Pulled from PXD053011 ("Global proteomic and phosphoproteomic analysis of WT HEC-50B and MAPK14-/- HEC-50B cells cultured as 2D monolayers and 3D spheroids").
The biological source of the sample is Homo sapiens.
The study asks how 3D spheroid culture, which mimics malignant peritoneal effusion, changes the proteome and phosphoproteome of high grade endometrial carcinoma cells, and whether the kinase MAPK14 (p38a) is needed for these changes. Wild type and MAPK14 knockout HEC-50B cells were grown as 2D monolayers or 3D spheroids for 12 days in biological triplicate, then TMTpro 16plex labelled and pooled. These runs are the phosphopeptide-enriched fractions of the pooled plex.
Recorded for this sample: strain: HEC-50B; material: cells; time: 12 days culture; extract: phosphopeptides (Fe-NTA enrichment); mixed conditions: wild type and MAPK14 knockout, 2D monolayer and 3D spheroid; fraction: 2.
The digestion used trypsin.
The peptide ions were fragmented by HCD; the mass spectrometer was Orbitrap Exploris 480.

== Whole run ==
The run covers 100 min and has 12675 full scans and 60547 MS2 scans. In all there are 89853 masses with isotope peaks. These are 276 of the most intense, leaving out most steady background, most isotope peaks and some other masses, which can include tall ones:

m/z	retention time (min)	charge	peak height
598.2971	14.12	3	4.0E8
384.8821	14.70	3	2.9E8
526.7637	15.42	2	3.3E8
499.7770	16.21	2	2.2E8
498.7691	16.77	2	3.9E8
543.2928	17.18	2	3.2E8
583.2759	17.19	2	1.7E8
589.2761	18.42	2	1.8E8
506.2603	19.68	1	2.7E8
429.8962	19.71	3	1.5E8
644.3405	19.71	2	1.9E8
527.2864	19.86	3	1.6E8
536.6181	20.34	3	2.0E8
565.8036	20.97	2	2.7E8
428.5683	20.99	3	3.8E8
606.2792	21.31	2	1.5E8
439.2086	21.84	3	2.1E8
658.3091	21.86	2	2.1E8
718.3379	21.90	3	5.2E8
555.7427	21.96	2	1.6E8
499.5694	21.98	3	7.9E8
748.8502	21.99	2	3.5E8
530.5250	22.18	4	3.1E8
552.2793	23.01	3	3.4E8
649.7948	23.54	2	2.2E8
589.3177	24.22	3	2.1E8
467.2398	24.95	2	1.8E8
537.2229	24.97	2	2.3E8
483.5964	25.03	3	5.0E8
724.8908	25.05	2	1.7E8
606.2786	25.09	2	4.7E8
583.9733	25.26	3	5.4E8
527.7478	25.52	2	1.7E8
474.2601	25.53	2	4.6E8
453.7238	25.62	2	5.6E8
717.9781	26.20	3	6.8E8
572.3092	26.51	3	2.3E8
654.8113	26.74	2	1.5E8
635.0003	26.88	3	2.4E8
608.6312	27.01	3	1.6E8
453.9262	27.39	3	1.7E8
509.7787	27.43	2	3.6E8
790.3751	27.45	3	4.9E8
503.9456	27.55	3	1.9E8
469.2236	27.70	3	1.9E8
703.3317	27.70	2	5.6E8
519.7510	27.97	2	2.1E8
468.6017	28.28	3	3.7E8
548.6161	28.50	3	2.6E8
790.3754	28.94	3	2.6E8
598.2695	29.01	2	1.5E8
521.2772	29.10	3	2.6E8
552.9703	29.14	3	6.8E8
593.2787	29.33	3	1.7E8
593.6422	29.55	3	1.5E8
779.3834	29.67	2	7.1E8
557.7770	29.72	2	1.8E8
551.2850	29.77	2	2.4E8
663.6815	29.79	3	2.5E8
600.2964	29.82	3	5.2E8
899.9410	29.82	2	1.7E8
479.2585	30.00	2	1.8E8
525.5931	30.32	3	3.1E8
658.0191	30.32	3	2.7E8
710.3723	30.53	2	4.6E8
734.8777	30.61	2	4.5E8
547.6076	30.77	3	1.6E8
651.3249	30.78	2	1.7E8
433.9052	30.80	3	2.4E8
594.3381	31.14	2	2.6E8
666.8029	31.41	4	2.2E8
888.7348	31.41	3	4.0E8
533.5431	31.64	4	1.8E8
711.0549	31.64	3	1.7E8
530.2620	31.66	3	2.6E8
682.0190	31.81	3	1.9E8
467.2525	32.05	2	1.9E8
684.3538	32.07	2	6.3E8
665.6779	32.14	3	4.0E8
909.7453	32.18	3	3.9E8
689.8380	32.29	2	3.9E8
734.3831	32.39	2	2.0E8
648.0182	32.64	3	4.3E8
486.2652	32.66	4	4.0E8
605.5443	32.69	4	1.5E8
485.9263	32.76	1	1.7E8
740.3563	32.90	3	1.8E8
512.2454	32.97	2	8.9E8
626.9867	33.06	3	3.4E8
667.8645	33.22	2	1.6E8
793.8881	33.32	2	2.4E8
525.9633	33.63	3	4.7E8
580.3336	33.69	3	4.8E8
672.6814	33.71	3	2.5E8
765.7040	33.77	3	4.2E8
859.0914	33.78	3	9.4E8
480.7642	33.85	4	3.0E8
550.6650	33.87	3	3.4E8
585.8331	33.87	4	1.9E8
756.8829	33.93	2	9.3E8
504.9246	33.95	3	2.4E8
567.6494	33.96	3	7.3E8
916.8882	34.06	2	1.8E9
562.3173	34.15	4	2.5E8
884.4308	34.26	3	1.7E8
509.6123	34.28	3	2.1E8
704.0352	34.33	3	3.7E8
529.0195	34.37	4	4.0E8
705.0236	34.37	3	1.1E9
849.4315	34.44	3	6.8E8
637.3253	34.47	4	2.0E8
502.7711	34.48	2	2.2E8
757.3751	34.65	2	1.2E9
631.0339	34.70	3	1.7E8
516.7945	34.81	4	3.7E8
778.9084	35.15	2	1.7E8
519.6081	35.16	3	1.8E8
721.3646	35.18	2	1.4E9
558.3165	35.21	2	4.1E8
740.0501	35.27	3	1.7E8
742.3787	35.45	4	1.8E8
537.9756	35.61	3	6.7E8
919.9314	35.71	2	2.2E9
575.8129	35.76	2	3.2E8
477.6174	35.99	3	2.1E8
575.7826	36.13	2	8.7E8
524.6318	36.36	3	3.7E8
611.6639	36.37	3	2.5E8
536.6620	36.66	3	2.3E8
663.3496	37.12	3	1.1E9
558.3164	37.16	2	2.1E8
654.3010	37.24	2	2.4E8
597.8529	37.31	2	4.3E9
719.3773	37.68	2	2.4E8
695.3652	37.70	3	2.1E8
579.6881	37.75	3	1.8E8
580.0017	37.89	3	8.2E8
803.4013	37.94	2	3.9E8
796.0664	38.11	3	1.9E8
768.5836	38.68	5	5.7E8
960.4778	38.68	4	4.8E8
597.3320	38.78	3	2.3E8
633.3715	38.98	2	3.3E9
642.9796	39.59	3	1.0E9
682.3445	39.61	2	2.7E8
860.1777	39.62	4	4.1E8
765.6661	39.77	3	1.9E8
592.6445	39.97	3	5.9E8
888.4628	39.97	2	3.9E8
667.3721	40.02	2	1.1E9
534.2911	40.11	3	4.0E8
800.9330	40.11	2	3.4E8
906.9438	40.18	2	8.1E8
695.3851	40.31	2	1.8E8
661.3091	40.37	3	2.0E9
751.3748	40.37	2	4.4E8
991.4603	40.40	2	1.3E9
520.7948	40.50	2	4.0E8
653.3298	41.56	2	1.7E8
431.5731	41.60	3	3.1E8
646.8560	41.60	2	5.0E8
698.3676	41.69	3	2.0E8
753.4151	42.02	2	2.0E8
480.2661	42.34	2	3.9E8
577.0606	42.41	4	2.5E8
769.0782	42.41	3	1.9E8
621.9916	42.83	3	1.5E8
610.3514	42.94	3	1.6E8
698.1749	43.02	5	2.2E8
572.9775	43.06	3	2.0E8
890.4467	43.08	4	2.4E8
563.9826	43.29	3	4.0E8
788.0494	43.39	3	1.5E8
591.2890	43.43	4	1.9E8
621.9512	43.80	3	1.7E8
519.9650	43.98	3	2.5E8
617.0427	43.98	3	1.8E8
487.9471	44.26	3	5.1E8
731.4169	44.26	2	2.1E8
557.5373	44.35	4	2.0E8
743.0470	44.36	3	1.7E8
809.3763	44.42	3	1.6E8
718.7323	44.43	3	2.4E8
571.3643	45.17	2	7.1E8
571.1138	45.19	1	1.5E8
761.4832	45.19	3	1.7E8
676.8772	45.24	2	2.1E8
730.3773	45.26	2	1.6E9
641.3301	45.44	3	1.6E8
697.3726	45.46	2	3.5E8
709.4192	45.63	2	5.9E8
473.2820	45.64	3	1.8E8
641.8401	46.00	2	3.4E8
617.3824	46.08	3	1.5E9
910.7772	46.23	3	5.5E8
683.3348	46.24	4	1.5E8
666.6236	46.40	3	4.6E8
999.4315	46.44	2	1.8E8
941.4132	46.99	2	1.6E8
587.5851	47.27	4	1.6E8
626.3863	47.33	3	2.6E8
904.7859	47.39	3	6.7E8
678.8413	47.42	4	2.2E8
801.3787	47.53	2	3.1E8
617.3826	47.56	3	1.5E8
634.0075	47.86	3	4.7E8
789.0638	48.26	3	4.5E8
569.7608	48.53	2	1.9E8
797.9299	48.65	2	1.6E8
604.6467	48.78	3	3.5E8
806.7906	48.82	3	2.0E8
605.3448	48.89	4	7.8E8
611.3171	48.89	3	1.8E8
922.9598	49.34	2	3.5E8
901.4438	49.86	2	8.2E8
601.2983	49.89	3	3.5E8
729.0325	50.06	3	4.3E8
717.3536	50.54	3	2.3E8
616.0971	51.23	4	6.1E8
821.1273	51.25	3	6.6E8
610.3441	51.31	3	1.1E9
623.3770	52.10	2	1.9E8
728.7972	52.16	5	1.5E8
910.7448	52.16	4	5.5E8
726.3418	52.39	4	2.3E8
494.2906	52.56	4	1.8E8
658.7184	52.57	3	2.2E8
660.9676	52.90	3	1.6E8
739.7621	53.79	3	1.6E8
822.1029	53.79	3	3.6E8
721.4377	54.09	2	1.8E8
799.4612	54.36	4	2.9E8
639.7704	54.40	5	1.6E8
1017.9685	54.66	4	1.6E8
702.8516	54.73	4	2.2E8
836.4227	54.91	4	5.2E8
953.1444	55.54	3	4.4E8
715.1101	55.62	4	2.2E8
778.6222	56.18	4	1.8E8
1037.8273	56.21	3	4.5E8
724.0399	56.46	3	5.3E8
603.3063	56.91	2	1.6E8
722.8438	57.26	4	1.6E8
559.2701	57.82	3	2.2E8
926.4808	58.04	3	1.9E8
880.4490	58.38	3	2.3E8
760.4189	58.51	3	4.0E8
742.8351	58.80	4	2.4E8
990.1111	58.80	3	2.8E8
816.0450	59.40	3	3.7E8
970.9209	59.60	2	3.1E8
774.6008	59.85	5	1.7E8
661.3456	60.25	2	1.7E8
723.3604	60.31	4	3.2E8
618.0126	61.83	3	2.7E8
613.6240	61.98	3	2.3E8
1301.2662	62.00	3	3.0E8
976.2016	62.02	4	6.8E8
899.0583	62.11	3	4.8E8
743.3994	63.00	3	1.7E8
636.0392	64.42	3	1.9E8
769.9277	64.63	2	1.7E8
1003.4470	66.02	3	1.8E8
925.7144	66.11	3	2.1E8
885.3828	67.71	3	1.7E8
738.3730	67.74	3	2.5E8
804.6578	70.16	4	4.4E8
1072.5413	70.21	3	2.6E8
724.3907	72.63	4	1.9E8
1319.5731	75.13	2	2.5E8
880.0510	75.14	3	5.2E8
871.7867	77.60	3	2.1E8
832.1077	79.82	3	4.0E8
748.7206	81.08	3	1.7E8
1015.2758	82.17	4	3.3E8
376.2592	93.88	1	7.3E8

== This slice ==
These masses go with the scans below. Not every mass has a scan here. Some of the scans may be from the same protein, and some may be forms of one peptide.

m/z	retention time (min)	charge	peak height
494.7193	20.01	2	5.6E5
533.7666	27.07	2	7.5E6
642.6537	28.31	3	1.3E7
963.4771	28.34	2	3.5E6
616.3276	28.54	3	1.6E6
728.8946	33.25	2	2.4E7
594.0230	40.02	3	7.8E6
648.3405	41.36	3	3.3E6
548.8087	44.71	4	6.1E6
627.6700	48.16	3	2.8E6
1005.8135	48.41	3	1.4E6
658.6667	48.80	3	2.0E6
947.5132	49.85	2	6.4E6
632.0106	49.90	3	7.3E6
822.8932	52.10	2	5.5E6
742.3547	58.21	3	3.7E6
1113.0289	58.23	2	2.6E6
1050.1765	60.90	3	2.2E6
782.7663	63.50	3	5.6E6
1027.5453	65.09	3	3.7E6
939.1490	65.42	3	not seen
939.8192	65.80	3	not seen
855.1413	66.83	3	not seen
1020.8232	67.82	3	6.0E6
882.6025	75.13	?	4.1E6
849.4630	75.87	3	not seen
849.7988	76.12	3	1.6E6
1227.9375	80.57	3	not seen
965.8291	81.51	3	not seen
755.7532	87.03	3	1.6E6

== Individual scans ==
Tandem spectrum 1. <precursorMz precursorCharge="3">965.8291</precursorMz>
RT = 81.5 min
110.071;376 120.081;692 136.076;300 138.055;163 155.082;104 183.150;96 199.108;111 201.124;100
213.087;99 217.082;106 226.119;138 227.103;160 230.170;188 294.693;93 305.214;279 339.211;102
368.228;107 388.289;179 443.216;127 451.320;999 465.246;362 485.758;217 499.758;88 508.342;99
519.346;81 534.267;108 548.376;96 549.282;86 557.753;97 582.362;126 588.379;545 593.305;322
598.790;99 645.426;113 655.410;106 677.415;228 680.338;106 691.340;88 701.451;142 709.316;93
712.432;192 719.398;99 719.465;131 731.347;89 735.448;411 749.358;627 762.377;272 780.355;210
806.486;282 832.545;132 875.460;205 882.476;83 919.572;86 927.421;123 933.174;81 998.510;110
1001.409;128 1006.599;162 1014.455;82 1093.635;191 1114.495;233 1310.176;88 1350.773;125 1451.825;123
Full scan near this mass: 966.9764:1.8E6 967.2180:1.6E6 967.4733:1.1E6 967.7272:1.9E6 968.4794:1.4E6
Interpretation: [TMTpro]-C[Carbamidomethyl]QSS[Phospho]PGISELTGSLSSLAFHK[TMTpro] via the M+1 peak
Assignment confidence: firm
Protein: Isoform 2 of HBS1-like protein (HBS1L, Q9Y450-2)
Labelled peaks: y1 = 451.320, imm(F) = 120.081, b4-H3PO4 = 749.358, y2 = 588.379, y3 = 735.448, imm(H) = 110.071, b1 = 465.246, b2 = 593.305, y4 = 806.486, intact tag = 305.214, b7 = 1114.495, y7 = 1093.635, y6 = 1006.599, b6 = 1001.409, y10 = 1350.773, y11 = 1451.825, y3^2 = 368.228, b3 = 680.338, internal SE = 217.082, internal PG = 155.082, internal IS = 201.124, y2^2 = 294.693, y5 = 919.572, y14-NH3^2 = 882.476

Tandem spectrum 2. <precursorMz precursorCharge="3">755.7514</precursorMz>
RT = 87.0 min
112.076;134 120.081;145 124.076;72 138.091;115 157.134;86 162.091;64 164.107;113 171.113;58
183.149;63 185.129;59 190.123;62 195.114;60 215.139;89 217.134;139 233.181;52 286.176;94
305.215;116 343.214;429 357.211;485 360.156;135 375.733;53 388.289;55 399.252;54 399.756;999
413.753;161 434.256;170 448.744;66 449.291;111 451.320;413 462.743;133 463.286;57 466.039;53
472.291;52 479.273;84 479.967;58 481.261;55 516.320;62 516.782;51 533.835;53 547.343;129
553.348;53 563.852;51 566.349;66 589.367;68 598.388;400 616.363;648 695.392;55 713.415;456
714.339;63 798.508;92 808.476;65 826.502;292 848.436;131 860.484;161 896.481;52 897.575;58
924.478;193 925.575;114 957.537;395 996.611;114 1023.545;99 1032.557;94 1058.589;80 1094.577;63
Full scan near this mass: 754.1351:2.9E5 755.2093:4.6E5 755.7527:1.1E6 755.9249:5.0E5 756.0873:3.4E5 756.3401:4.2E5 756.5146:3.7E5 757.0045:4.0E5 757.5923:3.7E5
Interpretation: [TMTpro]-EIS[Phospho]PLVAITPFDFK[TMTpro]
Assignment confidence: firm
Protein: Isoform 2 of HBS1-like protein (HBS1L, Q9Y450-2)
Labelled peaks: b3-H3PO4 = 616.363, y3^2 = 357.211, y3 = 713.415, y1 = 451.320, y2 = 598.388, y5 = 957.537, b5-H3PO4 = 826.502, b5 = 924.478, b1 = 434.256, y4 = 860.484, imm(F) = 120.081, internal PFD = 360.156, b2 = 547.343, intact tag = 305.215, b7-H3PO4 = 996.611, b6-H3PO4 = 925.575, b6 = 1023.545, internal AIT = 286.176, internal IT = 215.139, internal AI-CO = 157.134, y5^2 = 479.273, y6 = 1058.589, b7 = 1094.577, b3 = 714.339, internal AI = 185.129, internal VA = 171.113, a5 = 896.481

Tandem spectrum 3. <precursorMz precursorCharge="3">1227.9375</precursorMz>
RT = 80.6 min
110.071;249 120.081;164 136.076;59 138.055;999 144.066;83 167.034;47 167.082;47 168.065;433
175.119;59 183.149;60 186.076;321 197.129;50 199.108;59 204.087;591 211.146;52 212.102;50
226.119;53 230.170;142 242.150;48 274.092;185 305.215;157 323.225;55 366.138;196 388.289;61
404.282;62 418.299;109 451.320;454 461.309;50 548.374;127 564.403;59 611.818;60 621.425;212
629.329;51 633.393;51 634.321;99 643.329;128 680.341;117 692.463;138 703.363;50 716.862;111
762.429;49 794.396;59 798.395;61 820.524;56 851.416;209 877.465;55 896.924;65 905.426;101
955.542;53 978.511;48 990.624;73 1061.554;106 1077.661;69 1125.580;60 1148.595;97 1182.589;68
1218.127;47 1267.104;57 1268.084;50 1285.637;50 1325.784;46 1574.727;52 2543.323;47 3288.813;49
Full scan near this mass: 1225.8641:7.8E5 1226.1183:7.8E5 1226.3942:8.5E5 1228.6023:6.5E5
Interpretation: [TMTpro]-SSGGSGGGPLSHFYSGS[Phospho]PTSYFTSGLQAGLK[TMTpro] via the M+2 peak
Assignment confidence: tentative
Not ruled out: [TMTpro]-SSGGSGGGPLSHFYSGSPTSY[Phospho]FTSGLQAGLK[TMTpro] via the M+2 peak [speculative]; [TMTpro]-SSGGSGGGPLSHFYSGSPTS[Phospho]YFTSGLQAGLK[TMTpro] via the M+2 peak [speculative]; [TMTpro]-SSGGSGGGPLSHFYS[Phospho]GSPTSYFTSGLQAGLK[TMTpro] via the M+2 peak [speculative]
Protein: Isoform 2 of Ribonucleoprotein PTB-binding 1 (RAVER1, Q8IY67-2)
Labelled peaks under the best match: y1 = 451.320, imm(H) = 110.071, y3 = 621.425, b8 = 851.416, imm(F) = 120.081, intact tag = 305.215, y4 = 692.463, b12^2 = 643.329, b13^2 = 716.862, b10 = 1061.554, b12-H2O^2 = 634.321, b11 = 1148.595, y7 = 990.624, y8 = 1077.661, b14^2 = 798.395, b7 = 794.396, y2 = 564.403, imm(Y) = 136.076, y5 = 820.524, b12 = 1285.637, internal GGP = 212.102, internal AGL = 242.150, y10 = 1325.784

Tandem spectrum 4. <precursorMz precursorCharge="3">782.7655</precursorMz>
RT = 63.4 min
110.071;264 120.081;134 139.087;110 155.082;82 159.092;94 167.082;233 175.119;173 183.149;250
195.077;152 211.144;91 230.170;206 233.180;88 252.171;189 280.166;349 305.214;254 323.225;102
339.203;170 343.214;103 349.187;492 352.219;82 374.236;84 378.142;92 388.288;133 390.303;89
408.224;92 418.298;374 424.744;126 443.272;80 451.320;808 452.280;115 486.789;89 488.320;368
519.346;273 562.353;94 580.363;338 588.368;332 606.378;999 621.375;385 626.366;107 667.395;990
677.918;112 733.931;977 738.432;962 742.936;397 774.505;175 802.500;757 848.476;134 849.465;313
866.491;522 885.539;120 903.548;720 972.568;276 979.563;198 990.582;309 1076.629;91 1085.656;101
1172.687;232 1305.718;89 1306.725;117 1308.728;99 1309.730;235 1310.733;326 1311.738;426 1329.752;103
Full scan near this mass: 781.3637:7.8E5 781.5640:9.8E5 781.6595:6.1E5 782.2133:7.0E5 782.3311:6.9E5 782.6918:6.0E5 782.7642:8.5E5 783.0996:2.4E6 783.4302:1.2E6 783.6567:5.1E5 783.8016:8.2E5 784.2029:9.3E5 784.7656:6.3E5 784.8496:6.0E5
Interpretation: [TMTpro]-LTSPVTSIS[Phospho]PIQASEK[TMTpro]
Assignment confidence: good
Protein: BRCA2-interacting transcriptional repressor EMSY (EMSY, Q7Z589)
Labelled peaks: b3 = 606.378, y3 = 667.395, y4 = 738.432, y1 = 451.320, b5 = 802.500, b6 = 903.548, y5 = 866.491, b1 = 418.298, y2 = 580.363, b3-H2O = 588.368, y5-NH3 = 849.465, b7 = 990.582, b7-H2O = 972.568, b2 = 519.346, intact tag = 305.214, internal PI-CO = 183.149, b9-H3PO4 = 1172.687, a5 = 774.505, internal PIQ = 339.203, y5-H2O = 848.476, y5-H2O^2 = 424.744, b6-H2O = 885.539, b8-H2O = 1085.656, y2-H2O = 562.353, internal IS[Phospho]P = 378.142, internal PI = 211.144, y7 = 1076.629, a1 = 390.303

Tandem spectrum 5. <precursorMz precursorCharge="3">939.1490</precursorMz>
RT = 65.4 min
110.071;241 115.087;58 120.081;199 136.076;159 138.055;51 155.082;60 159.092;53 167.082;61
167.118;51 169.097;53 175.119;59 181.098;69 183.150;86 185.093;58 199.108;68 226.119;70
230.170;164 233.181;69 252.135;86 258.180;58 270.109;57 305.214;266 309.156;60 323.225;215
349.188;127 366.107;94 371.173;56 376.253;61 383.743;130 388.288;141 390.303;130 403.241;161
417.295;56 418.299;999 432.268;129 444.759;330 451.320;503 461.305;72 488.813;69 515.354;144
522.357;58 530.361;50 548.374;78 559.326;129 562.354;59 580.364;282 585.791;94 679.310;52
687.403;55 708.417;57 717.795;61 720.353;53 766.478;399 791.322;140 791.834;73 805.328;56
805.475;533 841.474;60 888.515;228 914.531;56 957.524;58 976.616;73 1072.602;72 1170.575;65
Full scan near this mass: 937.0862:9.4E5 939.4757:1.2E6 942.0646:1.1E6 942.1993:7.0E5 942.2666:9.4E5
Interpretation: [TMTpro]-LPPPGPLC[Carbamidomethyl]SSFSTPST[Phospho]PQEK[TMTpro]
Assignment confidence: firm
Protein: Rho GTPase-activating protein 6 (ARHGAP6, O43182)
Labelled peaks: b1 = 418.299, y4 = 805.475, y1 = 451.320, b5 = 766.478, y5-H3PO4^2 = 444.759, y2 = 580.364, intact tag = 305.214, y5-H3PO4 = 888.515, imm(F) = 120.081, y4^2 = 403.241, b2 = 515.354, a1 = 390.303, internal PPPGPL = 559.326, internal PPPG = 349.188, y7^2 = 585.791, internal PST[Phospho] = 366.107, internal PPG = 252.135, b7 = 976.616, y7-H3PO4 = 1072.602, internal PQ = 226.119, internal TP-H2O = 181.098, internal TP = 199.108, y7 = 1170.575, internal PS-H2O = 167.082, internal PG = 155.082, y2-H2O = 562.354, internal PS = 185.093, y3 = 708.417, internal PLC[Carbamidomethyl] = 371.173

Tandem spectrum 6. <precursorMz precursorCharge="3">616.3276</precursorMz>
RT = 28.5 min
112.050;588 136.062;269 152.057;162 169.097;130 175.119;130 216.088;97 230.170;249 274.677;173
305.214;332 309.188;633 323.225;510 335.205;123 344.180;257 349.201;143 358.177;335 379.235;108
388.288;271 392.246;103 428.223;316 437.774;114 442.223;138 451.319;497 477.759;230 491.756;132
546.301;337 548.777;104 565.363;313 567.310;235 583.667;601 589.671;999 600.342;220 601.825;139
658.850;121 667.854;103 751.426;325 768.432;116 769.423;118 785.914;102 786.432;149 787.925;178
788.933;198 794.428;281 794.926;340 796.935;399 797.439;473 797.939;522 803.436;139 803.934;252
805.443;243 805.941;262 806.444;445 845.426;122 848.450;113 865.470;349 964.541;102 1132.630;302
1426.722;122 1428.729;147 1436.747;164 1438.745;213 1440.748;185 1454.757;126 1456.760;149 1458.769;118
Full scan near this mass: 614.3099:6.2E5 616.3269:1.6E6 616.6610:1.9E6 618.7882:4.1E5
Interpretation: [TMTpro]-SRS[Phospho]PAVNGENK[TMTpro]
Assignment confidence: firm
Protein: Inactive histone-lysine N-methyltransferase 2E (KMT2E, Q8IZD2)
Labelled peaks: b3-H3PO4^2 = 309.188, precursor-H3PO4^3 = 583.667, y1 = 451.319, y5 = 865.470, b3^2 = 358.177, intact tag = 305.214, y4 = 751.426, y2 = 565.363, y8 = 1132.630, b2^2 = 274.677, b5^2 = 442.223, b6^2 = 491.756, y5-NH3 = 848.450, b7^2 = 548.777, b1 = 392.246, y6 = 964.541

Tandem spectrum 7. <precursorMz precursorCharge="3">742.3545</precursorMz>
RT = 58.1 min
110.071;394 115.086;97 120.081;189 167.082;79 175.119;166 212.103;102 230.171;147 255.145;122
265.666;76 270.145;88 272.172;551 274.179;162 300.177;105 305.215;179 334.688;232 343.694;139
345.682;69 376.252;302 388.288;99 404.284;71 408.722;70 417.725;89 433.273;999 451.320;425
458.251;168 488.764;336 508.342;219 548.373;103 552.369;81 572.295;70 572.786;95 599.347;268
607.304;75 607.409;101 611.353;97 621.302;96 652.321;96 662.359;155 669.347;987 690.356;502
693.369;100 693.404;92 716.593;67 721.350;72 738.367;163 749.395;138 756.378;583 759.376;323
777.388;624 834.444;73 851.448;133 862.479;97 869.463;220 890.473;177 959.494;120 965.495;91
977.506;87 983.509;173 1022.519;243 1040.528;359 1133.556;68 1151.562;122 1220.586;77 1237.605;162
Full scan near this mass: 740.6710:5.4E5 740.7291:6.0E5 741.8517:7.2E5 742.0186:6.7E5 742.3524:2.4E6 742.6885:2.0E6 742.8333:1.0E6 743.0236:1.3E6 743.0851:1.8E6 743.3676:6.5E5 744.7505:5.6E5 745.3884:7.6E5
Interpretation: [TMTpro]-AGPC[Carbamidomethyl]SLS[Phospho]QGNLSPNWPR
Assignment confidence: firm
Protein: Rho GTPase-activating protein 6 (ARHGAP6, O43182)
Labelled peaks: b2 = 433.273, y5 = 669.347, b5 = 777.388, y6 = 756.378, y2 = 272.172, b4 = 690.356, y9 = 1040.528, b5-H2O = 759.376, b1 = 376.252, y9-H2O = 1022.519, y7 = 869.463, intact tag = 305.215, b6 = 890.473, y8 = 983.509, y3 = 458.251, y1 = 175.119, y6-H2O = 738.367, y11-H3PO4 = 1237.605, a4 = 662.359, a5 = 749.395, y7-H2O = 851.448, y10-NH3 = 1151.562, y2-NH3 = 255.145, b7-H3PO4 = 959.494, internal PN = 212.103, a6 = 862.479, y5-NH3 = 652.321, y8-H2O = 965.495, y4 = 572.295

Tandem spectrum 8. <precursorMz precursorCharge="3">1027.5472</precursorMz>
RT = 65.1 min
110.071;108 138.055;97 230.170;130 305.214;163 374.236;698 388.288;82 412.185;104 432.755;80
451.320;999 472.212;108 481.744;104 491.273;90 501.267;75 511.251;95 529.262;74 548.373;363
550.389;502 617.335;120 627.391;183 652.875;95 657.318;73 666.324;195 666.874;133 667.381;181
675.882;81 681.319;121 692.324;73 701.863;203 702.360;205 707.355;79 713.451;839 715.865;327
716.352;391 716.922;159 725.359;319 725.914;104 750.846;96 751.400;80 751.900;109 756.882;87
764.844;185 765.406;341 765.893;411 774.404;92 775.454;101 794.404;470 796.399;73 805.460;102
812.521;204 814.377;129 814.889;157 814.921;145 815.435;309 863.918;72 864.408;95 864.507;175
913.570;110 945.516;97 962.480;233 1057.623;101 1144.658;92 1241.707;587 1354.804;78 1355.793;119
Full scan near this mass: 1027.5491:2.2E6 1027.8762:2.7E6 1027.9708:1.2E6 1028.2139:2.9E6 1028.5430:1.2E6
Interpretation: [TMTpro]-S[Phospho]PRPAS[Phospho]PASNVVVLPSGSTVYVK[TMTpro]
Assignment confidence: good
Protein: BRCA2-interacting transcriptional repressor EMSY (EMSY, Q7Z589)
Labelled peaks: y1 = 451.320, y3 = 713.451, y9 = 1241.707, y2 = 550.389, b11-H3PO4^2 = 715.865, b3 = 725.359, b6-H3PO4 = 962.480, y4 = 812.521, b10-H3PO4^2 = 666.324, b11^2 = 764.844, b3-H3PO4 = 627.391, intact tag = 305.214, b13-H3PO4^2 = 814.921, b12^2 = 814.377, y5 = 913.570, b1 = 472.212, b6-H3PO4^2 = 481.744, y7 = 1057.623, y8 = 1144.658, b3-H2O = 707.355, y10 = 1354.804, internal PSGSTV = 529.262, b13^2 = 863.918

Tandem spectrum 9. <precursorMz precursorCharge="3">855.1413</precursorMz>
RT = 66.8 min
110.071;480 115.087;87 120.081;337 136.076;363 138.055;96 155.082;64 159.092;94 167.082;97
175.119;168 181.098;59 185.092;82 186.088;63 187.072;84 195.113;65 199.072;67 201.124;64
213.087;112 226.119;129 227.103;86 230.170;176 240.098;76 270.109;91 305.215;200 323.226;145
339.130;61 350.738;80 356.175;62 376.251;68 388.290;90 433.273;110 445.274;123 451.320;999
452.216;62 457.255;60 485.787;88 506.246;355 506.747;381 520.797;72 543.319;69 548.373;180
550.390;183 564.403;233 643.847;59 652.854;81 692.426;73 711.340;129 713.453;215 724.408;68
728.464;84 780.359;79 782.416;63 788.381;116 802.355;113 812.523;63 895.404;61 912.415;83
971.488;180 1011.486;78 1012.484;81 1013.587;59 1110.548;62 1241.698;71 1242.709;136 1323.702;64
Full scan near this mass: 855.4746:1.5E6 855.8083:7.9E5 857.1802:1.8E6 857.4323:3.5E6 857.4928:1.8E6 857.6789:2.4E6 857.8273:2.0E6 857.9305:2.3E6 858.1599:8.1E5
Relative to scan 8, this peptide measures about 517.22 Da lighter. Recurring here: that scan's y1, y2, y3, y4 and y9.
Interpretation: [TMTpro]-AS[Phospho]PASNVVVLPSGSTVYVK[TMTpro]
Assignment confidence: firm
Protein: BRCA2-interacting transcriptional repressor EMSY (EMSY, Q7Z589)
Labelled peaks: y1 = 451.320, imm(Y) = 136.076, y3 = 713.453, intact tag = 305.215, y2 = 550.390, b4 = 711.340, b2-H3PO4 = 445.274, b6 = 912.415, b7 isotope = 1012.484, b5-H2O = 780.359, b7 = 1011.486, y7-NH3^2 = 520.797, y9 = 1241.698, b1 = 376.251, y4 = 812.523, b8 = 1110.548

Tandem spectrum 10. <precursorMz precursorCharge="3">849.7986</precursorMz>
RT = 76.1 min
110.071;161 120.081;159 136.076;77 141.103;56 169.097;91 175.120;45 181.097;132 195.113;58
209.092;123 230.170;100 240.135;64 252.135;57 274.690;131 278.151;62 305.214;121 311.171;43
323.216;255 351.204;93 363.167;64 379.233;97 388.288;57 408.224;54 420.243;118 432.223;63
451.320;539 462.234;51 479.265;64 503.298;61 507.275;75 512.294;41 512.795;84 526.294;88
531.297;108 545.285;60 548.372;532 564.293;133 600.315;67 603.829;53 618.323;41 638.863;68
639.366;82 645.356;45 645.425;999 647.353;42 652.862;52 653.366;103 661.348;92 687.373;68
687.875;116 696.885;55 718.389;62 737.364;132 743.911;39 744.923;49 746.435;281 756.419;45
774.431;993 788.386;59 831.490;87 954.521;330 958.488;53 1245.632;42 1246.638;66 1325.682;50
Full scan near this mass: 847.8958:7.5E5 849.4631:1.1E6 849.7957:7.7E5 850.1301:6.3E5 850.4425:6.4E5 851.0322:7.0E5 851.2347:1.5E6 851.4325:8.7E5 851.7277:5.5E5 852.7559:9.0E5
Interpretation: [TMTpro]-DSGPLPT[Phospho]PPGVSLLGEPPK[TMTpro] via the M+1 peak
Assignment confidence: firm
Protein: Isoform 2 of Ribonucleoprotein PTB-binding 1 (RAVER1, Q8IY67-2)
Labelled peaks: y3 = 645.425, b5 = 774.431, y1 = 451.320, y2 = 548.372, b7-H3PO4 = 954.521, a5 = 746.435, y3^2 = 323.216, b3 = 564.293, y2^2 = 274.690, intact tag = 305.214, b1 = 420.243, internal PPGV = 351.204, b4 = 661.348, y5 = 831.490, b2 = 507.275, internal PP = 195.113, internal PPG = 252.135, b5-H2O = 756.419

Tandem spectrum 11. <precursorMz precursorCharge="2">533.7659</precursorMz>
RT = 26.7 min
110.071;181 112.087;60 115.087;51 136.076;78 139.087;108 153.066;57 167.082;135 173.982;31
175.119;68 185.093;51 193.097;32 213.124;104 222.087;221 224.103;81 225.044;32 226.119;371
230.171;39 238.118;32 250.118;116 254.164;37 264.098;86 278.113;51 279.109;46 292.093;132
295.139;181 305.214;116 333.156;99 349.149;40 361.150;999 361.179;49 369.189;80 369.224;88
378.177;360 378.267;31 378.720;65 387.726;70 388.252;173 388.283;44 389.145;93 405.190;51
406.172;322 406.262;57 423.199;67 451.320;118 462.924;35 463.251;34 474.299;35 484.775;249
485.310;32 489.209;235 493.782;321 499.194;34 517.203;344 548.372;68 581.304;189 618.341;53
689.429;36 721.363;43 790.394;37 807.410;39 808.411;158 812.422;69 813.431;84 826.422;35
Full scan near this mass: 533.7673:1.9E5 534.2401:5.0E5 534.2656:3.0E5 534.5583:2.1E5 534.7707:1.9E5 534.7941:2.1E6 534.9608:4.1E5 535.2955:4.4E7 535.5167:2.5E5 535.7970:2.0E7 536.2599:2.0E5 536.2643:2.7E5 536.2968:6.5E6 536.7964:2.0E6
Interpretation: unknown

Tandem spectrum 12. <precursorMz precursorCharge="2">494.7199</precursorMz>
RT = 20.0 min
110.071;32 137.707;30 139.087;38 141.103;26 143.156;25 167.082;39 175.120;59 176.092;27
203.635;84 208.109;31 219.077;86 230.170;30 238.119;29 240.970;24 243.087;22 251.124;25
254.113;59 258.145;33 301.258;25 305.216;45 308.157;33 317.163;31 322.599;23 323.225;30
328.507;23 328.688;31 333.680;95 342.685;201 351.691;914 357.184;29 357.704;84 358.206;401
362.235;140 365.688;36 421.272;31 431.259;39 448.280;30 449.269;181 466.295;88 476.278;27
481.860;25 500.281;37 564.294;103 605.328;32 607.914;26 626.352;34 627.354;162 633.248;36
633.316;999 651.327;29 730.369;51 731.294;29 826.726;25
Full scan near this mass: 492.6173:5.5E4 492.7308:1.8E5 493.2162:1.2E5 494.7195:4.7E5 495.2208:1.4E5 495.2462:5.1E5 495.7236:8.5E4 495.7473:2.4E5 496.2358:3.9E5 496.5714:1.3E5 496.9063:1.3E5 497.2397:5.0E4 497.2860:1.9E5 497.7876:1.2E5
Interpretation: [TMTpro]-GSDS[Phospho]PAA
Assignment confidence: firm
Protein: Splicing factor 3B subunit 2 (SF3B2, Q13435)
Labelled peaks: b4-H3PO4 = 633.316, b2 = 449.269, b1 = 362.235, b3 = 564.294, b5-H3PO4 = 730.369, intact tag = 305.216, b2-H2O = 431.259, y3 = 258.145, a2 = 421.272, b4 = 731.294

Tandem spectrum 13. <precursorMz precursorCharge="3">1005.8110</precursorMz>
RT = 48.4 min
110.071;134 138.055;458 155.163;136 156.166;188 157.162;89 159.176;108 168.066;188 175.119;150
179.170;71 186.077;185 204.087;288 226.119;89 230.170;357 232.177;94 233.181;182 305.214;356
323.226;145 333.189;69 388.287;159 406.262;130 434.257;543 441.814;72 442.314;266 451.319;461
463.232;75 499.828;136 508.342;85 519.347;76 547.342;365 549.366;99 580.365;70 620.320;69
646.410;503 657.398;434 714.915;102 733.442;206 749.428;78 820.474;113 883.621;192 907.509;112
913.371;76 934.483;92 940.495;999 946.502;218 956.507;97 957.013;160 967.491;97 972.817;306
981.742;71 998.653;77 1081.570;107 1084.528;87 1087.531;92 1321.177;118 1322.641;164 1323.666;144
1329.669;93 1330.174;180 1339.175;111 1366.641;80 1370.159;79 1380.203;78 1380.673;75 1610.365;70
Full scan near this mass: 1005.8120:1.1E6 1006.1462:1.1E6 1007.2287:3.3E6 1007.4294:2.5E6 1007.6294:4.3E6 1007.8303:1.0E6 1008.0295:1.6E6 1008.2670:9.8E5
Interpretation: [TMTpro]-ELVSSSSSGS[Phospho]DS[Phospho]DSEVDK[TMTpro]K[TMTpro]
Assignment confidence: fair
Not ruled out: [TMTpro]-ELVSSSS[Phospho]SGSDS[Phospho]DSEVDK[TMTpro]K[TMTpro] [speculative]; [TMTpro]-ELVSSSSS[Phospho]GSDS[Phospho]DSEVDK[TMTpro]K[TMTpro] [speculative]
Protein: Activated RNA polymerase II transcriptional coactivator p15 (SUB1, P53999)
Labelled peaks under the best match: b1 = 434.257, b3 = 646.410, y1 = 451.319, y6^2 = 657.398, b2 = 547.342, intact tag = 305.214, y2^2 = 442.314, b4 = 733.442, y2 = 883.621, b11-H3PO4 = 1322.641, y3^2 = 499.828, a1 = 406.262, b5 = 820.474, b6 = 907.509, b8 = 1081.570, y7^2 = 714.915, y4^2 = 549.366, y8-H3PO4^2 = 749.428, y3 = 998.653, a2 = 519.347

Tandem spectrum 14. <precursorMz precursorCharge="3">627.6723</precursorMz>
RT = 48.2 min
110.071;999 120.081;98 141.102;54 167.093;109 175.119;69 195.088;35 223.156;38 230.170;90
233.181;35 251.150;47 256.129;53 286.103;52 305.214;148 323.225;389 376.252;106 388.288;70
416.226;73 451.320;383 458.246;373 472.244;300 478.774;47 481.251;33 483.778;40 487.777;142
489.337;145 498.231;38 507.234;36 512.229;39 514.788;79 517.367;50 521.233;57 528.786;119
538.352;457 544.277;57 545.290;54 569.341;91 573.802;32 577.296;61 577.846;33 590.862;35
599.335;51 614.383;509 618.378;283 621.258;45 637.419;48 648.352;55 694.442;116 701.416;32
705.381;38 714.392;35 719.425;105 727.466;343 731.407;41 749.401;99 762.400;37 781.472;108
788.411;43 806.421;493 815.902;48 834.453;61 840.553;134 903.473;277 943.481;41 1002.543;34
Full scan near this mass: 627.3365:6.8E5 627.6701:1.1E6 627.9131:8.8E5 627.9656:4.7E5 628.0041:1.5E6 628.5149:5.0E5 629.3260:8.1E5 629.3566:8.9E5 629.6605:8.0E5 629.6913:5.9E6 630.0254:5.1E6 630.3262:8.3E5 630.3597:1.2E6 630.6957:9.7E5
Interpretation: [TMTpro]-ALETDS[Phospho]VSGVSK[TMTpro]
Assignment confidence: good
Protein: Polycomb protein SUZ12 (SUZ12, Q15022)
Labelled peaks: y2 = 538.352, y1 = 451.320, b3 = 618.378, b6-H3PO4 = 903.473, intact tag = 305.214, b2 = 489.337, y4 = 694.442, y5 = 781.472, b1 = 376.252, b4 = 719.425, b5 = 834.453, y3 = 637.419, b7-H3PO4 = 1002.543, b4-H2O = 701.416

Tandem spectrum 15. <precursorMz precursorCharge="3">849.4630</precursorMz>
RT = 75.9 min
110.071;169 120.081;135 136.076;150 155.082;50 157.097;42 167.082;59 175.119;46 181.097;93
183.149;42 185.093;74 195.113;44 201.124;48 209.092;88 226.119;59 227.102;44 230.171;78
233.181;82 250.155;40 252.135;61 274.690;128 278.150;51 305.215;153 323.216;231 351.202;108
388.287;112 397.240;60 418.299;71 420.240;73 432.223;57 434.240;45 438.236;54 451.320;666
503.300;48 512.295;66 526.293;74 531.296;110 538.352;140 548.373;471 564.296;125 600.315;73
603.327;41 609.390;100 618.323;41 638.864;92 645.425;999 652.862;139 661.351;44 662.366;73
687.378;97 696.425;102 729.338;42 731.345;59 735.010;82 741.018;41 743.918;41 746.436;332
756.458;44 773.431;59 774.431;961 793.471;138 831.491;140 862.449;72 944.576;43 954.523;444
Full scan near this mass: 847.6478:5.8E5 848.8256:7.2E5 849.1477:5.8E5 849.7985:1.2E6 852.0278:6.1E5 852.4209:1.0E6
Interpretation: [TMTpro]-DSGPLPT[Phospho]PPGVSLLGEPPK[TMTpro]
Assignment confidence: firm
Protein: Isoform 2 of Ribonucleoprotein PTB-binding 1 (RAVER1, Q8IY67-2)
Labelled peaks: y3 = 645.425, b5 = 774.431, y1 = 451.320, y2 = 548.373, b7-H3PO4 = 954.523, a5 = 746.436, y3^2 = 323.216, intact tag = 305.215, y5 = 831.491, y2^2 = 274.690, b3 = 564.296, internal PPGV = 351.202, internal EP-H2O = 209.092, b1 = 420.240, internal PPG = 252.135, internal PPGVS = 438.236, internal GP = 155.082, internal SL = 201.124, y4-H2O = 756.458, internal PP = 195.113, internal EP = 227.102, b4 = 661.351, y6 = 944.576, internal GV = 157.097

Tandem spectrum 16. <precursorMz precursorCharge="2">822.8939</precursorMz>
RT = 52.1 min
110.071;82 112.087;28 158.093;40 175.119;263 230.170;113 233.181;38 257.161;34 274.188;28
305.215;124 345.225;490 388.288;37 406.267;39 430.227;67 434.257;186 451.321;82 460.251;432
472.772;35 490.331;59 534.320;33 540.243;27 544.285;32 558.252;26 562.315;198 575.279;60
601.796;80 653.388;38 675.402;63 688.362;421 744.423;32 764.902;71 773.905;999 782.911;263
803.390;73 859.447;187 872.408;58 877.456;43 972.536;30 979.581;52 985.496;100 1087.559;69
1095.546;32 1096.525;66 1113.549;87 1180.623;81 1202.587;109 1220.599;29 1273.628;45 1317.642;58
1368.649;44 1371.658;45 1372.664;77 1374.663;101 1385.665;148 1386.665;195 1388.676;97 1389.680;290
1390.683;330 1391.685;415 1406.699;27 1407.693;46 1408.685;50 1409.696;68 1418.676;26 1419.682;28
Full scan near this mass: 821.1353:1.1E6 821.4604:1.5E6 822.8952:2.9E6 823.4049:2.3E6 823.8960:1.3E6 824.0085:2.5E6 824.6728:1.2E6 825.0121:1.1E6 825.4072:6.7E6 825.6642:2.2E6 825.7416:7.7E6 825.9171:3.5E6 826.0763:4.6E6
Interpretation: [TMTpro]-EQIS[Phospho]DIDDAVR
Assignment confidence: firm
Protein: Activated RNA polymerase II transcriptional coactivator p15 (SUB1, P53999)
Labelled peaks: precursor-H3PO4^2 = 773.905, y3 = 345.225, y4 = 460.251, y6 = 688.362, y1 = 175.119, b2 = 562.315, b5-H3PO4 = 859.447, b1 = 434.257, intact tag = 305.215, b8-H3PO4 = 1202.587, y9-H3PO4 = 985.496, y10-H3PO4 = 1113.549, y7 = 803.390, b7-H3PO4 = 1087.559, b3 = 675.402, y5 = 575.279, y8-H3PO4 = 872.408, b9-H3PO4 = 1273.628, y1-NH3 = 158.093, a1 = 406.267, y2-NH3 = 257.161, a2 = 534.320, b4-H3PO4 = 744.423, b6-H3PO4 = 972.536, y2 = 274.188, imm(R-NH3) = 112.087, y5-NH3 = 558.252

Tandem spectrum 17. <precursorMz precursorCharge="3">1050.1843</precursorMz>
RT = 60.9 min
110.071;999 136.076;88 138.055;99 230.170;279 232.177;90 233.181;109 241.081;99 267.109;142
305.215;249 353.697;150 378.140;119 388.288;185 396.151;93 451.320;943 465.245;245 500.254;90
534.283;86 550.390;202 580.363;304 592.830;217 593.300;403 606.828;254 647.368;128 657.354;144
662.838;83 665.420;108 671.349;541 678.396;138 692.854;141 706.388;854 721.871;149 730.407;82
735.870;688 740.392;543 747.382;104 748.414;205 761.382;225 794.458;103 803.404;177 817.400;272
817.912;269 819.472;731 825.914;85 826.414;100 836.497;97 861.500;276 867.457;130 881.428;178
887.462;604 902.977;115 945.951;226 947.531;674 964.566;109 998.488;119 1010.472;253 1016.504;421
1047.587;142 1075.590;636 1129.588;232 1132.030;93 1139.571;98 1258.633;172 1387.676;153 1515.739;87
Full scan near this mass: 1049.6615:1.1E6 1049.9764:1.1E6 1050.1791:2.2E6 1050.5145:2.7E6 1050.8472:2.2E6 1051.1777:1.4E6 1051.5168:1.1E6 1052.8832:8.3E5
Interpretation: [TMTpro]-C[Carbamidomethyl]QLLQQHEEYQEELEFC[Carbamidomethyl]EK[TMTpro]
Assignment confidence: firm
Protein: Hsp70-binding protein 1 (HSPBP1, Q9NZL4)
Labelled peaks: imm(H) = 110.071, y1 = 451.320, b3 = 706.388, b4 = 819.472, b9^2 = 735.870, b5 = 947.531, b6 = 1075.590, y4 = 887.462, y3 = 740.392, b8^2 = 671.349, y5 = 1016.504, b2 = 593.300, y2 = 580.363, b10^2 = 817.400, b7^2 = 606.828, b13^2 = 1010.472, intact tag = 305.215, b1 = 465.245, y6 = 1129.588, b12^2 = 945.951, b11^2 = 881.428, y7 = 1258.633, y8 = 1387.676, internal HE = 267.109, a6 = 1047.587, a3 = 678.396, internal HEE-H2O = 378.140, y5-H2O = 998.488, internal HEE = 396.151, imm(Y) = 136.076, y9 = 1515.739, b8-NH3^2 = 662.838

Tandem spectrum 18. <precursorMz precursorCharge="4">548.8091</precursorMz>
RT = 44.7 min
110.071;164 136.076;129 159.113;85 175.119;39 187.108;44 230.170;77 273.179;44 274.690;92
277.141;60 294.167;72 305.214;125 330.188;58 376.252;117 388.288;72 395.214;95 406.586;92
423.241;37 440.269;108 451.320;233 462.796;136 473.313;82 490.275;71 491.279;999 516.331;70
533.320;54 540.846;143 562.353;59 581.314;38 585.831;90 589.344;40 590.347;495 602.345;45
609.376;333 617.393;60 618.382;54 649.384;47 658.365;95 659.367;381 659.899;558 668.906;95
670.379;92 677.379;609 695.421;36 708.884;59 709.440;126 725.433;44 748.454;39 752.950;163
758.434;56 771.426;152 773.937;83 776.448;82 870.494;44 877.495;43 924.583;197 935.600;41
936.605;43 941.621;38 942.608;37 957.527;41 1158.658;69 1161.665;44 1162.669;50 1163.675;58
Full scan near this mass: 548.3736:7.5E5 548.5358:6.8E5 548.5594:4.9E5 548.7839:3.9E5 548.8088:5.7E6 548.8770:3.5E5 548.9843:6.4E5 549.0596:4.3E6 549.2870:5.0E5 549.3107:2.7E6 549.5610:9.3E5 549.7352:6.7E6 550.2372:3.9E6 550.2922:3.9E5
Interpretation: [TMTpro]-ADVSVTHRPPLS[Phospho]PK[TMTpro]
Assignment confidence: firm
Protein: Isoform 2 of Ribonucleoprotein PTB-binding 1 (RAVER1, Q8IY67-2) (or a close relative)
Labelled peaks: b2 = 491.279, b4 = 677.379, y9-H3PO4^2 = 659.899, b3 = 590.347, b4-H2O = 659.367, y8-H3PO4^2 = 609.376, y1 = 451.320, y6-H3PO4 = 924.583, imm(H) = 110.071, y11-H3PO4^2 = 752.950, y7-H3PO4^2 = 540.846, y6-H3PO4^2 = 462.796, y10-H3PO4^2 = 709.440, intact tag = 305.214, b1 = 376.252, internal THR = 395.214, y8^2 = 658.365, y2^2 = 274.690, b8^2 = 585.831, internal VS-CO = 159.113, b12-H3PO4^2 = 773.937, b5 = 776.448, internal HR = 294.167, y3-H3PO4 = 617.393, a3 = 562.353, y9^2 = 708.884, a4 = 649.384, internal VS = 187.108, b6 = 877.495, a5 = 748.454, b9^3 = 423.241

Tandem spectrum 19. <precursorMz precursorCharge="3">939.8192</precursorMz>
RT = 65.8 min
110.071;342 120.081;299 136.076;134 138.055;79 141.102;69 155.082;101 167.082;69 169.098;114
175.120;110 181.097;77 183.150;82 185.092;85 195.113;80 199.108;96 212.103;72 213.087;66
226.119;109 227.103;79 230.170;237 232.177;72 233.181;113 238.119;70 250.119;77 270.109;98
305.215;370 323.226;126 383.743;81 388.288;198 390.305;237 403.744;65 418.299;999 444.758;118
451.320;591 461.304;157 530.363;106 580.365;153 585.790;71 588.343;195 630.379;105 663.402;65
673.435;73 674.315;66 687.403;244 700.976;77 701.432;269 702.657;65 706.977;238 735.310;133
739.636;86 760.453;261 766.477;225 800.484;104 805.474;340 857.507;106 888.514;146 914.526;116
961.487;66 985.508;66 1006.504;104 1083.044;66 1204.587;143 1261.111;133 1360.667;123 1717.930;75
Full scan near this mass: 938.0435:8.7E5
Interpretation: [TMTpro]-LPPPGPLC[Carbamidomethyl]SSFSTPST[Phospho]PQEK[TMTpro] via the M+2 peak
Assignment confidence: fair
Protein: Rho GTPase-activating protein 6 (ARHGAP6, O43182), if the peptide is right
Labelled peaks: b1 = 418.299, y1 = 451.320, intact tag = 305.215, y4 = 805.474, imm(F) = 120.081, a1 = 390.305, b5 = 766.477, y2 = 580.365, y5-H3PO4 = 888.514, y5-H3PO4^2 = 444.758, y7^2 = 585.790

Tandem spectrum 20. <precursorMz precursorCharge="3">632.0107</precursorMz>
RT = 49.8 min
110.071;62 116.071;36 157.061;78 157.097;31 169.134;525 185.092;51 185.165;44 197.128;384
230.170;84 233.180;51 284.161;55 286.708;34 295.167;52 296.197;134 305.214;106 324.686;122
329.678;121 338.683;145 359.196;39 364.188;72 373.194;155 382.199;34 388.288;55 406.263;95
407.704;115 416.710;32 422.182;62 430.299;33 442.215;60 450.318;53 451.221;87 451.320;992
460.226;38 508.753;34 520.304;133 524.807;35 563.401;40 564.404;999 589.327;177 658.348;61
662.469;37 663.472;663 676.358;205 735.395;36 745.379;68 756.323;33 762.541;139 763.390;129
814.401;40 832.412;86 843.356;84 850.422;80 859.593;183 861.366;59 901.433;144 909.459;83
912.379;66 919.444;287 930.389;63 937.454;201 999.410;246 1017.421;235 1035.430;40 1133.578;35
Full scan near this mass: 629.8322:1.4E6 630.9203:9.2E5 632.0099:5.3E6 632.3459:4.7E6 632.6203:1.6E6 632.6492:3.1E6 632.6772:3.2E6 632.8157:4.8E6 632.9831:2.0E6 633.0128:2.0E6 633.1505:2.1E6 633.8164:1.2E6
Interpretation: [TMTpro]-TNS[Phospho]SSSSPVVLK[TMTpro]
Assignment confidence: good
Protein: BRCA2-interacting transcriptional repressor EMSY (EMSY, Q7Z589)
Labelled peaks: y2 = 564.404, y1 = 451.320, y3 = 663.472, internal PV-CO = 169.134, internal PV = 197.128, b7-H2O = 1017.421, b4-H3PO4 = 676.358, b7-H3PO4 = 937.454, y5 = 859.593, b3-H3PO4 = 589.327, y4 = 762.541, internal PVV = 296.197, b2 = 520.304, b5-H3PO4 = 763.390, intact tag = 305.214, b1 = 406.263, b5-H2O = 843.356, b6-H3PO4 = 850.422, b6-H2O = 930.389, b5 = 861.366, internal SPV = 284.161, internal SP = 185.092, b7 = 1035.430, b9-H3PO4 = 1133.578, b4-H2O = 756.323, y5^2 = 430.299, internal SP-CO = 157.097

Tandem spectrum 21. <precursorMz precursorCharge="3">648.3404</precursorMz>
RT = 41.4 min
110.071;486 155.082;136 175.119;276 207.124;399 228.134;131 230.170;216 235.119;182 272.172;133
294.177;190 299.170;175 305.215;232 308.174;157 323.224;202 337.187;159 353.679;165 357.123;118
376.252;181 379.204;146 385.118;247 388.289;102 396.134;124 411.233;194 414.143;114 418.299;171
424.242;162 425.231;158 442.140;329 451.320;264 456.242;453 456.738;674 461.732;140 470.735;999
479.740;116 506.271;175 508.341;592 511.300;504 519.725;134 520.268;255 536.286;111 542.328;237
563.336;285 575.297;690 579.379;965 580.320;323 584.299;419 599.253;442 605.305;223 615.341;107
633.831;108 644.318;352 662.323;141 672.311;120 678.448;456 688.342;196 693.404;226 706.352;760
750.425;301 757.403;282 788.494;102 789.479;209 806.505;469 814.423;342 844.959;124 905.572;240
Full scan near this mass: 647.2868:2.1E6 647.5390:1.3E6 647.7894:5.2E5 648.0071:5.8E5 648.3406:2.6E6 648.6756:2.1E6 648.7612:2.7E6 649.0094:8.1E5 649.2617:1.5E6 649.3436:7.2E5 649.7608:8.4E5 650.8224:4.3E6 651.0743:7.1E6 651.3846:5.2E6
Interpretation: [TMTpro]-AC[Carbamidomethyl]S[Phospho]TPHVQVAGK[TMTpro]
Assignment confidence: fair
Not ruled out: [TMTpro]-AC[Carbamidomethyl]ST[Phospho]PHVQVAGK[TMTpro] [speculative]
Protein: Rho GTPase-activating protein 6 (ARHGAP6, O43182)
Labelled peaks under the best match: b6-H3PO4^2 = 470.735, y3 = 579.379, b4-H3PO4 = 706.352, y2 = 508.341, imm(H) = 110.071, y5 = 806.505, y4 = 678.448, b8-H3PO4^2 = 584.299, y1 = 451.320, b7-H3PO4^2 = 520.268, y6 = 905.572, intact tag = 305.215, b3-H3PO4 = 605.305, y5-NH3 = 789.479, b1 = 376.252, internal QVA = 299.170, b6^2 = 519.725, internal VAG = 228.134, b2 = 536.286, b9-H3PO4^2 = 633.831

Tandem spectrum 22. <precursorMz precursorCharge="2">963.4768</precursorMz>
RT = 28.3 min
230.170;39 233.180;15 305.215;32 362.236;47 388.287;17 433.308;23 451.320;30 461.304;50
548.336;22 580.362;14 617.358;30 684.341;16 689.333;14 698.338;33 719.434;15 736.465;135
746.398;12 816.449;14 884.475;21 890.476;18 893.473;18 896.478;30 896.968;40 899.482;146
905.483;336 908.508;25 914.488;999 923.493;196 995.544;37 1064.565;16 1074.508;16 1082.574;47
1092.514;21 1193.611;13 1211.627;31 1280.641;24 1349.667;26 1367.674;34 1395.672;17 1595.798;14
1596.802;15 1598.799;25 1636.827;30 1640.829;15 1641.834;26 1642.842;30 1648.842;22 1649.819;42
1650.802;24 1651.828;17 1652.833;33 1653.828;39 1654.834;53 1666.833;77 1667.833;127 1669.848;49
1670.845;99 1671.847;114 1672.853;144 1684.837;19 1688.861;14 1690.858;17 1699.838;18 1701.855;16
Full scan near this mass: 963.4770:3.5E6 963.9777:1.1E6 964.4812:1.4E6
Interpretation: [TMTpro]-GVSS[Phospho]ESSGDREK[TMTpro]
Assignment confidence: firm
Protein: Splicing factor 3B subunit 2 (SF3B2, Q13435)
Labelled peaks: precursor-H3PO4^2 = 914.488, y3 = 736.465, b2 = 461.304, y7 = 1082.574, b1 = 362.236, y6 = 995.544, y10-H3PO4 = 1367.674, intact tag = 305.215, y8 = 1211.627, b4-H3PO4 = 617.358, y1 = 451.320, y5 = 908.508, y9-H3PO4 = 1280.641, a2 = 433.308, b3 = 548.336, b9-H3PO4 = 1092.514, y7-H2O = 1064.565, y10-H3PO4^2 = 684.341, y3-NH3 = 719.434, b11-H3PO4^2 = 689.333, y2 = 580.362, y8-H2O = 1193.611, b5-H3PO4 = 746.398

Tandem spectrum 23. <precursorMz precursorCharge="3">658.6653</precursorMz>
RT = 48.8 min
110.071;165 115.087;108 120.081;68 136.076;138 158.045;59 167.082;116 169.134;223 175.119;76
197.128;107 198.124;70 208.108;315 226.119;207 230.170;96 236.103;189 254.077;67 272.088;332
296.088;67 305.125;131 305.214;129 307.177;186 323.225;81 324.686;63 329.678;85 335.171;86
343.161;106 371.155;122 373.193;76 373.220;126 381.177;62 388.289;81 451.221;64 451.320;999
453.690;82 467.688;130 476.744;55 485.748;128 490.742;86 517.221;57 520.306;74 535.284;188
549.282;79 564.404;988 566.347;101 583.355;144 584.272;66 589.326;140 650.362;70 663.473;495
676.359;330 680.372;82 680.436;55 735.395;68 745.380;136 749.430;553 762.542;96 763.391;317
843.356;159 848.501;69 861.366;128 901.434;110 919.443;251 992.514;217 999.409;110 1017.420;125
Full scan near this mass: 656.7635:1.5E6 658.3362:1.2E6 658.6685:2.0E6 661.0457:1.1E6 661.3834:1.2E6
Against scan 20, this peptide measures about 79.96 Da heavier. The peaks in common include scan 20's b2, b5, y1, y2, y3 and y4.
Interpretation: [TMTpro]-TNS[Phospho]SSSS[Phospho]PVVLK[TMTpro]
Assignment confidence: fair
Not ruled out: [TMTpro]-TNSS[Phospho]SSS[Phospho]PVVLK[TMTpro] [speculative]; [TMTpro]-TNS[Phospho]SSS[Phospho]SPVVLK[TMTpro] [speculative]
Protein: BRCA2-interacting transcriptional repressor EMSY (EMSY, Q7Z589)
Labelled peaks under the best match: y1 = 451.320, y2 = 564.404, y3 = 663.473, b4-H3PO4 = 676.359, b5-H3PO4 = 763.391, b5-H2O = 843.356, b3-H3PO4 = 589.326, intact tag = 305.214, b5 = 861.366, b7-H3PO4 = 1017.420, y4 = 762.542, b2 = 520.306

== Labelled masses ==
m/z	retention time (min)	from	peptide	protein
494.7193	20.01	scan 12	[TMTpro]-GSDS[Phospho]PAA	SF3B2
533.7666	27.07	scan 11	unlabelled	-
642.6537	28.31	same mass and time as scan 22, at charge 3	[TMTpro]-GVSS[Phospho]ESSGDREK[TMTpro]	SF3B2
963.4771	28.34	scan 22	[TMTpro]-GVSS[Phospho]ESSGDREK[TMTpro]	SF3B2
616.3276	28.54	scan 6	[TMTpro]-SRS[Phospho]PAVNGENK[TMTpro]	KMT2E
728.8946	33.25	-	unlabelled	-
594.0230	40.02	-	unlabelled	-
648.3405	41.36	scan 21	[TMTpro]-AC[Carbamidomethyl]S[Phospho]TPHVQVAGK[TMTpro] (site uncertain)	ARHGAP6
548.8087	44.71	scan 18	[TMTpro]-ADVSVTHRPPLS[Phospho]PK[TMTpro]	RAVER1 (or a close relative)
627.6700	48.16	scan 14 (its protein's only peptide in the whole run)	[TMTpro]-ALETDS[Phospho]VSGVSK[TMTpro]	SUZ12 (rests on one peptide)
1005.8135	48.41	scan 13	[TMTpro]-ELVSSSSSGS[Phospho]DS[Phospho]DSEVDK[TMTpro]K[TMTpro] (site uncertain)	SUB1
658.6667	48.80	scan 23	[TMTpro]-TNS[Phospho]SSSS[Phospho]PVVLK[TMTpro] (site uncertain)	EMSY
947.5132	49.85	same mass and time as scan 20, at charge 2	[TMTpro]-TNS[Phospho]SSSSPVVLK[TMTpro]	EMSY
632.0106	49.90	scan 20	[TMTpro]-TNS[Phospho]SSSSPVVLK[TMTpro]	EMSY
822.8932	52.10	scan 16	[TMTpro]-EQIS[Phospho]DIDDAVR	SUB1
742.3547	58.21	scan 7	[TMTpro]-AGPC[Carbamidomethyl]SLS[Phospho]QGNLSPNWPR	ARHGAP6
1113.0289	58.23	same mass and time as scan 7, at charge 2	[TMTpro]-AGPC[Carbamidomethyl]SLS[Phospho]QGNLSPNWPR	ARHGAP6
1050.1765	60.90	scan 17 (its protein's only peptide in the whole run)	[TMTpro]-C[Carbamidomethyl]QLLQQHEEYQEELEFC[Carbamidomethyl]EK[TMTpro]	HSPBP1 (rests on one peptide)
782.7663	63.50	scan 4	[TMTpro]-LTSPVTSIS[Phospho]PIQASEK[TMTpro]	EMSY
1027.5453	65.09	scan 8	[TMTpro]-S[Phospho]PRPAS[Phospho]PASNVVVLPSGSTVYVK[TMTpro]	EMSY
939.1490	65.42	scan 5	[TMTpro]-LPPPGPLC[Carbamidomethyl]SSFSTPST[Phospho]PQEK[TMTpro]	ARHGAP6
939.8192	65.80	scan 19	[TMTpro]-LPPPGPLC[Carbamidomethyl]SSFSTPST[Phospho]PQEK[TMTpro] via the M+2 peak (uncertain)	ARHGAP6, if the peptide is right
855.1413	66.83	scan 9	[TMTpro]-AS[Phospho]PASNVVVLPSGSTVYVK[TMTpro]	EMSY
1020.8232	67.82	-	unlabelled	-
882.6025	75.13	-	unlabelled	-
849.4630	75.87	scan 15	[TMTpro]-DSGPLPT[Phospho]PPGVSLLGEPPK[TMTpro]	RAVER1
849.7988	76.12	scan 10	[TMTpro]-DSGPLPT[Phospho]PPGVSLLGEPPK[TMTpro] via the M+1 peak	RAVER1
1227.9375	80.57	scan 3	[TMTpro]-SSGGSGGGPLSHFYSGS[Phospho]PTSYFTSGLQAGLK[TMTpro] via the M+2 peak (site uncertain)	RAVER1
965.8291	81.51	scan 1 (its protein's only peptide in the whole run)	[TMTpro]-C[Carbamidomethyl]QSS[Phospho]PGISELTGSLSSLAFHK[TMTpro] via the M+1 peak	HBS1L (rests on one peptide)
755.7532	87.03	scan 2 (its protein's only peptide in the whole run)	[TMTpro]-EIS[Phospho]PLVAITPFDFK[TMTpro]	HBS1L (rests on one peptide)

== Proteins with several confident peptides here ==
- Scans 1 and 2: 2 peptides of Isoform 2 of HBS1-like protein (HBS1L, Q9Y450-2). These scans cover residues 422-442 and 600-613 of its 632 residues.
- Scans 3, 10, 15 and 18: 3 peptides of Isoform 2 of Ribonucleoprotein PTB-binding 1 (RAVER1, Q8IY67-2). These scans cover residues 3-16, 482-500 and 627-657 of its 739 residues. 1 of the peptides could also come from a close relative.
- Scans 4, 8, 9, 20 and 23: 4 peptides of BRCA2-interacting transcriptional repressor EMSY (EMSY, Q7Z589). These scans cover residues 168-190, 207-218 and 1128-1143 of its 1322 residues.
- Scans 5, 7 and 21: 3 peptides of Rho GTPase-activating protein 6 (ARHGAP6, O43182). These scans cover residues 93-112, 766-782 and 818-829 of its 974 residues. Scan 19 may belong here too.
- Scans 12 and 22: 2 peptides of Splicing factor 3B subunit 2 (SF3B2, Q13435). These scans cover residues 341-352 and 359-365 of its 895 residues.
- Scans 13 and 16: 2 peptides of Activated RNA polymerase II transcriptional coactivator p15 (SUB1, P53999). These scans cover residues 6-24 and 115-125 of its 127 residues.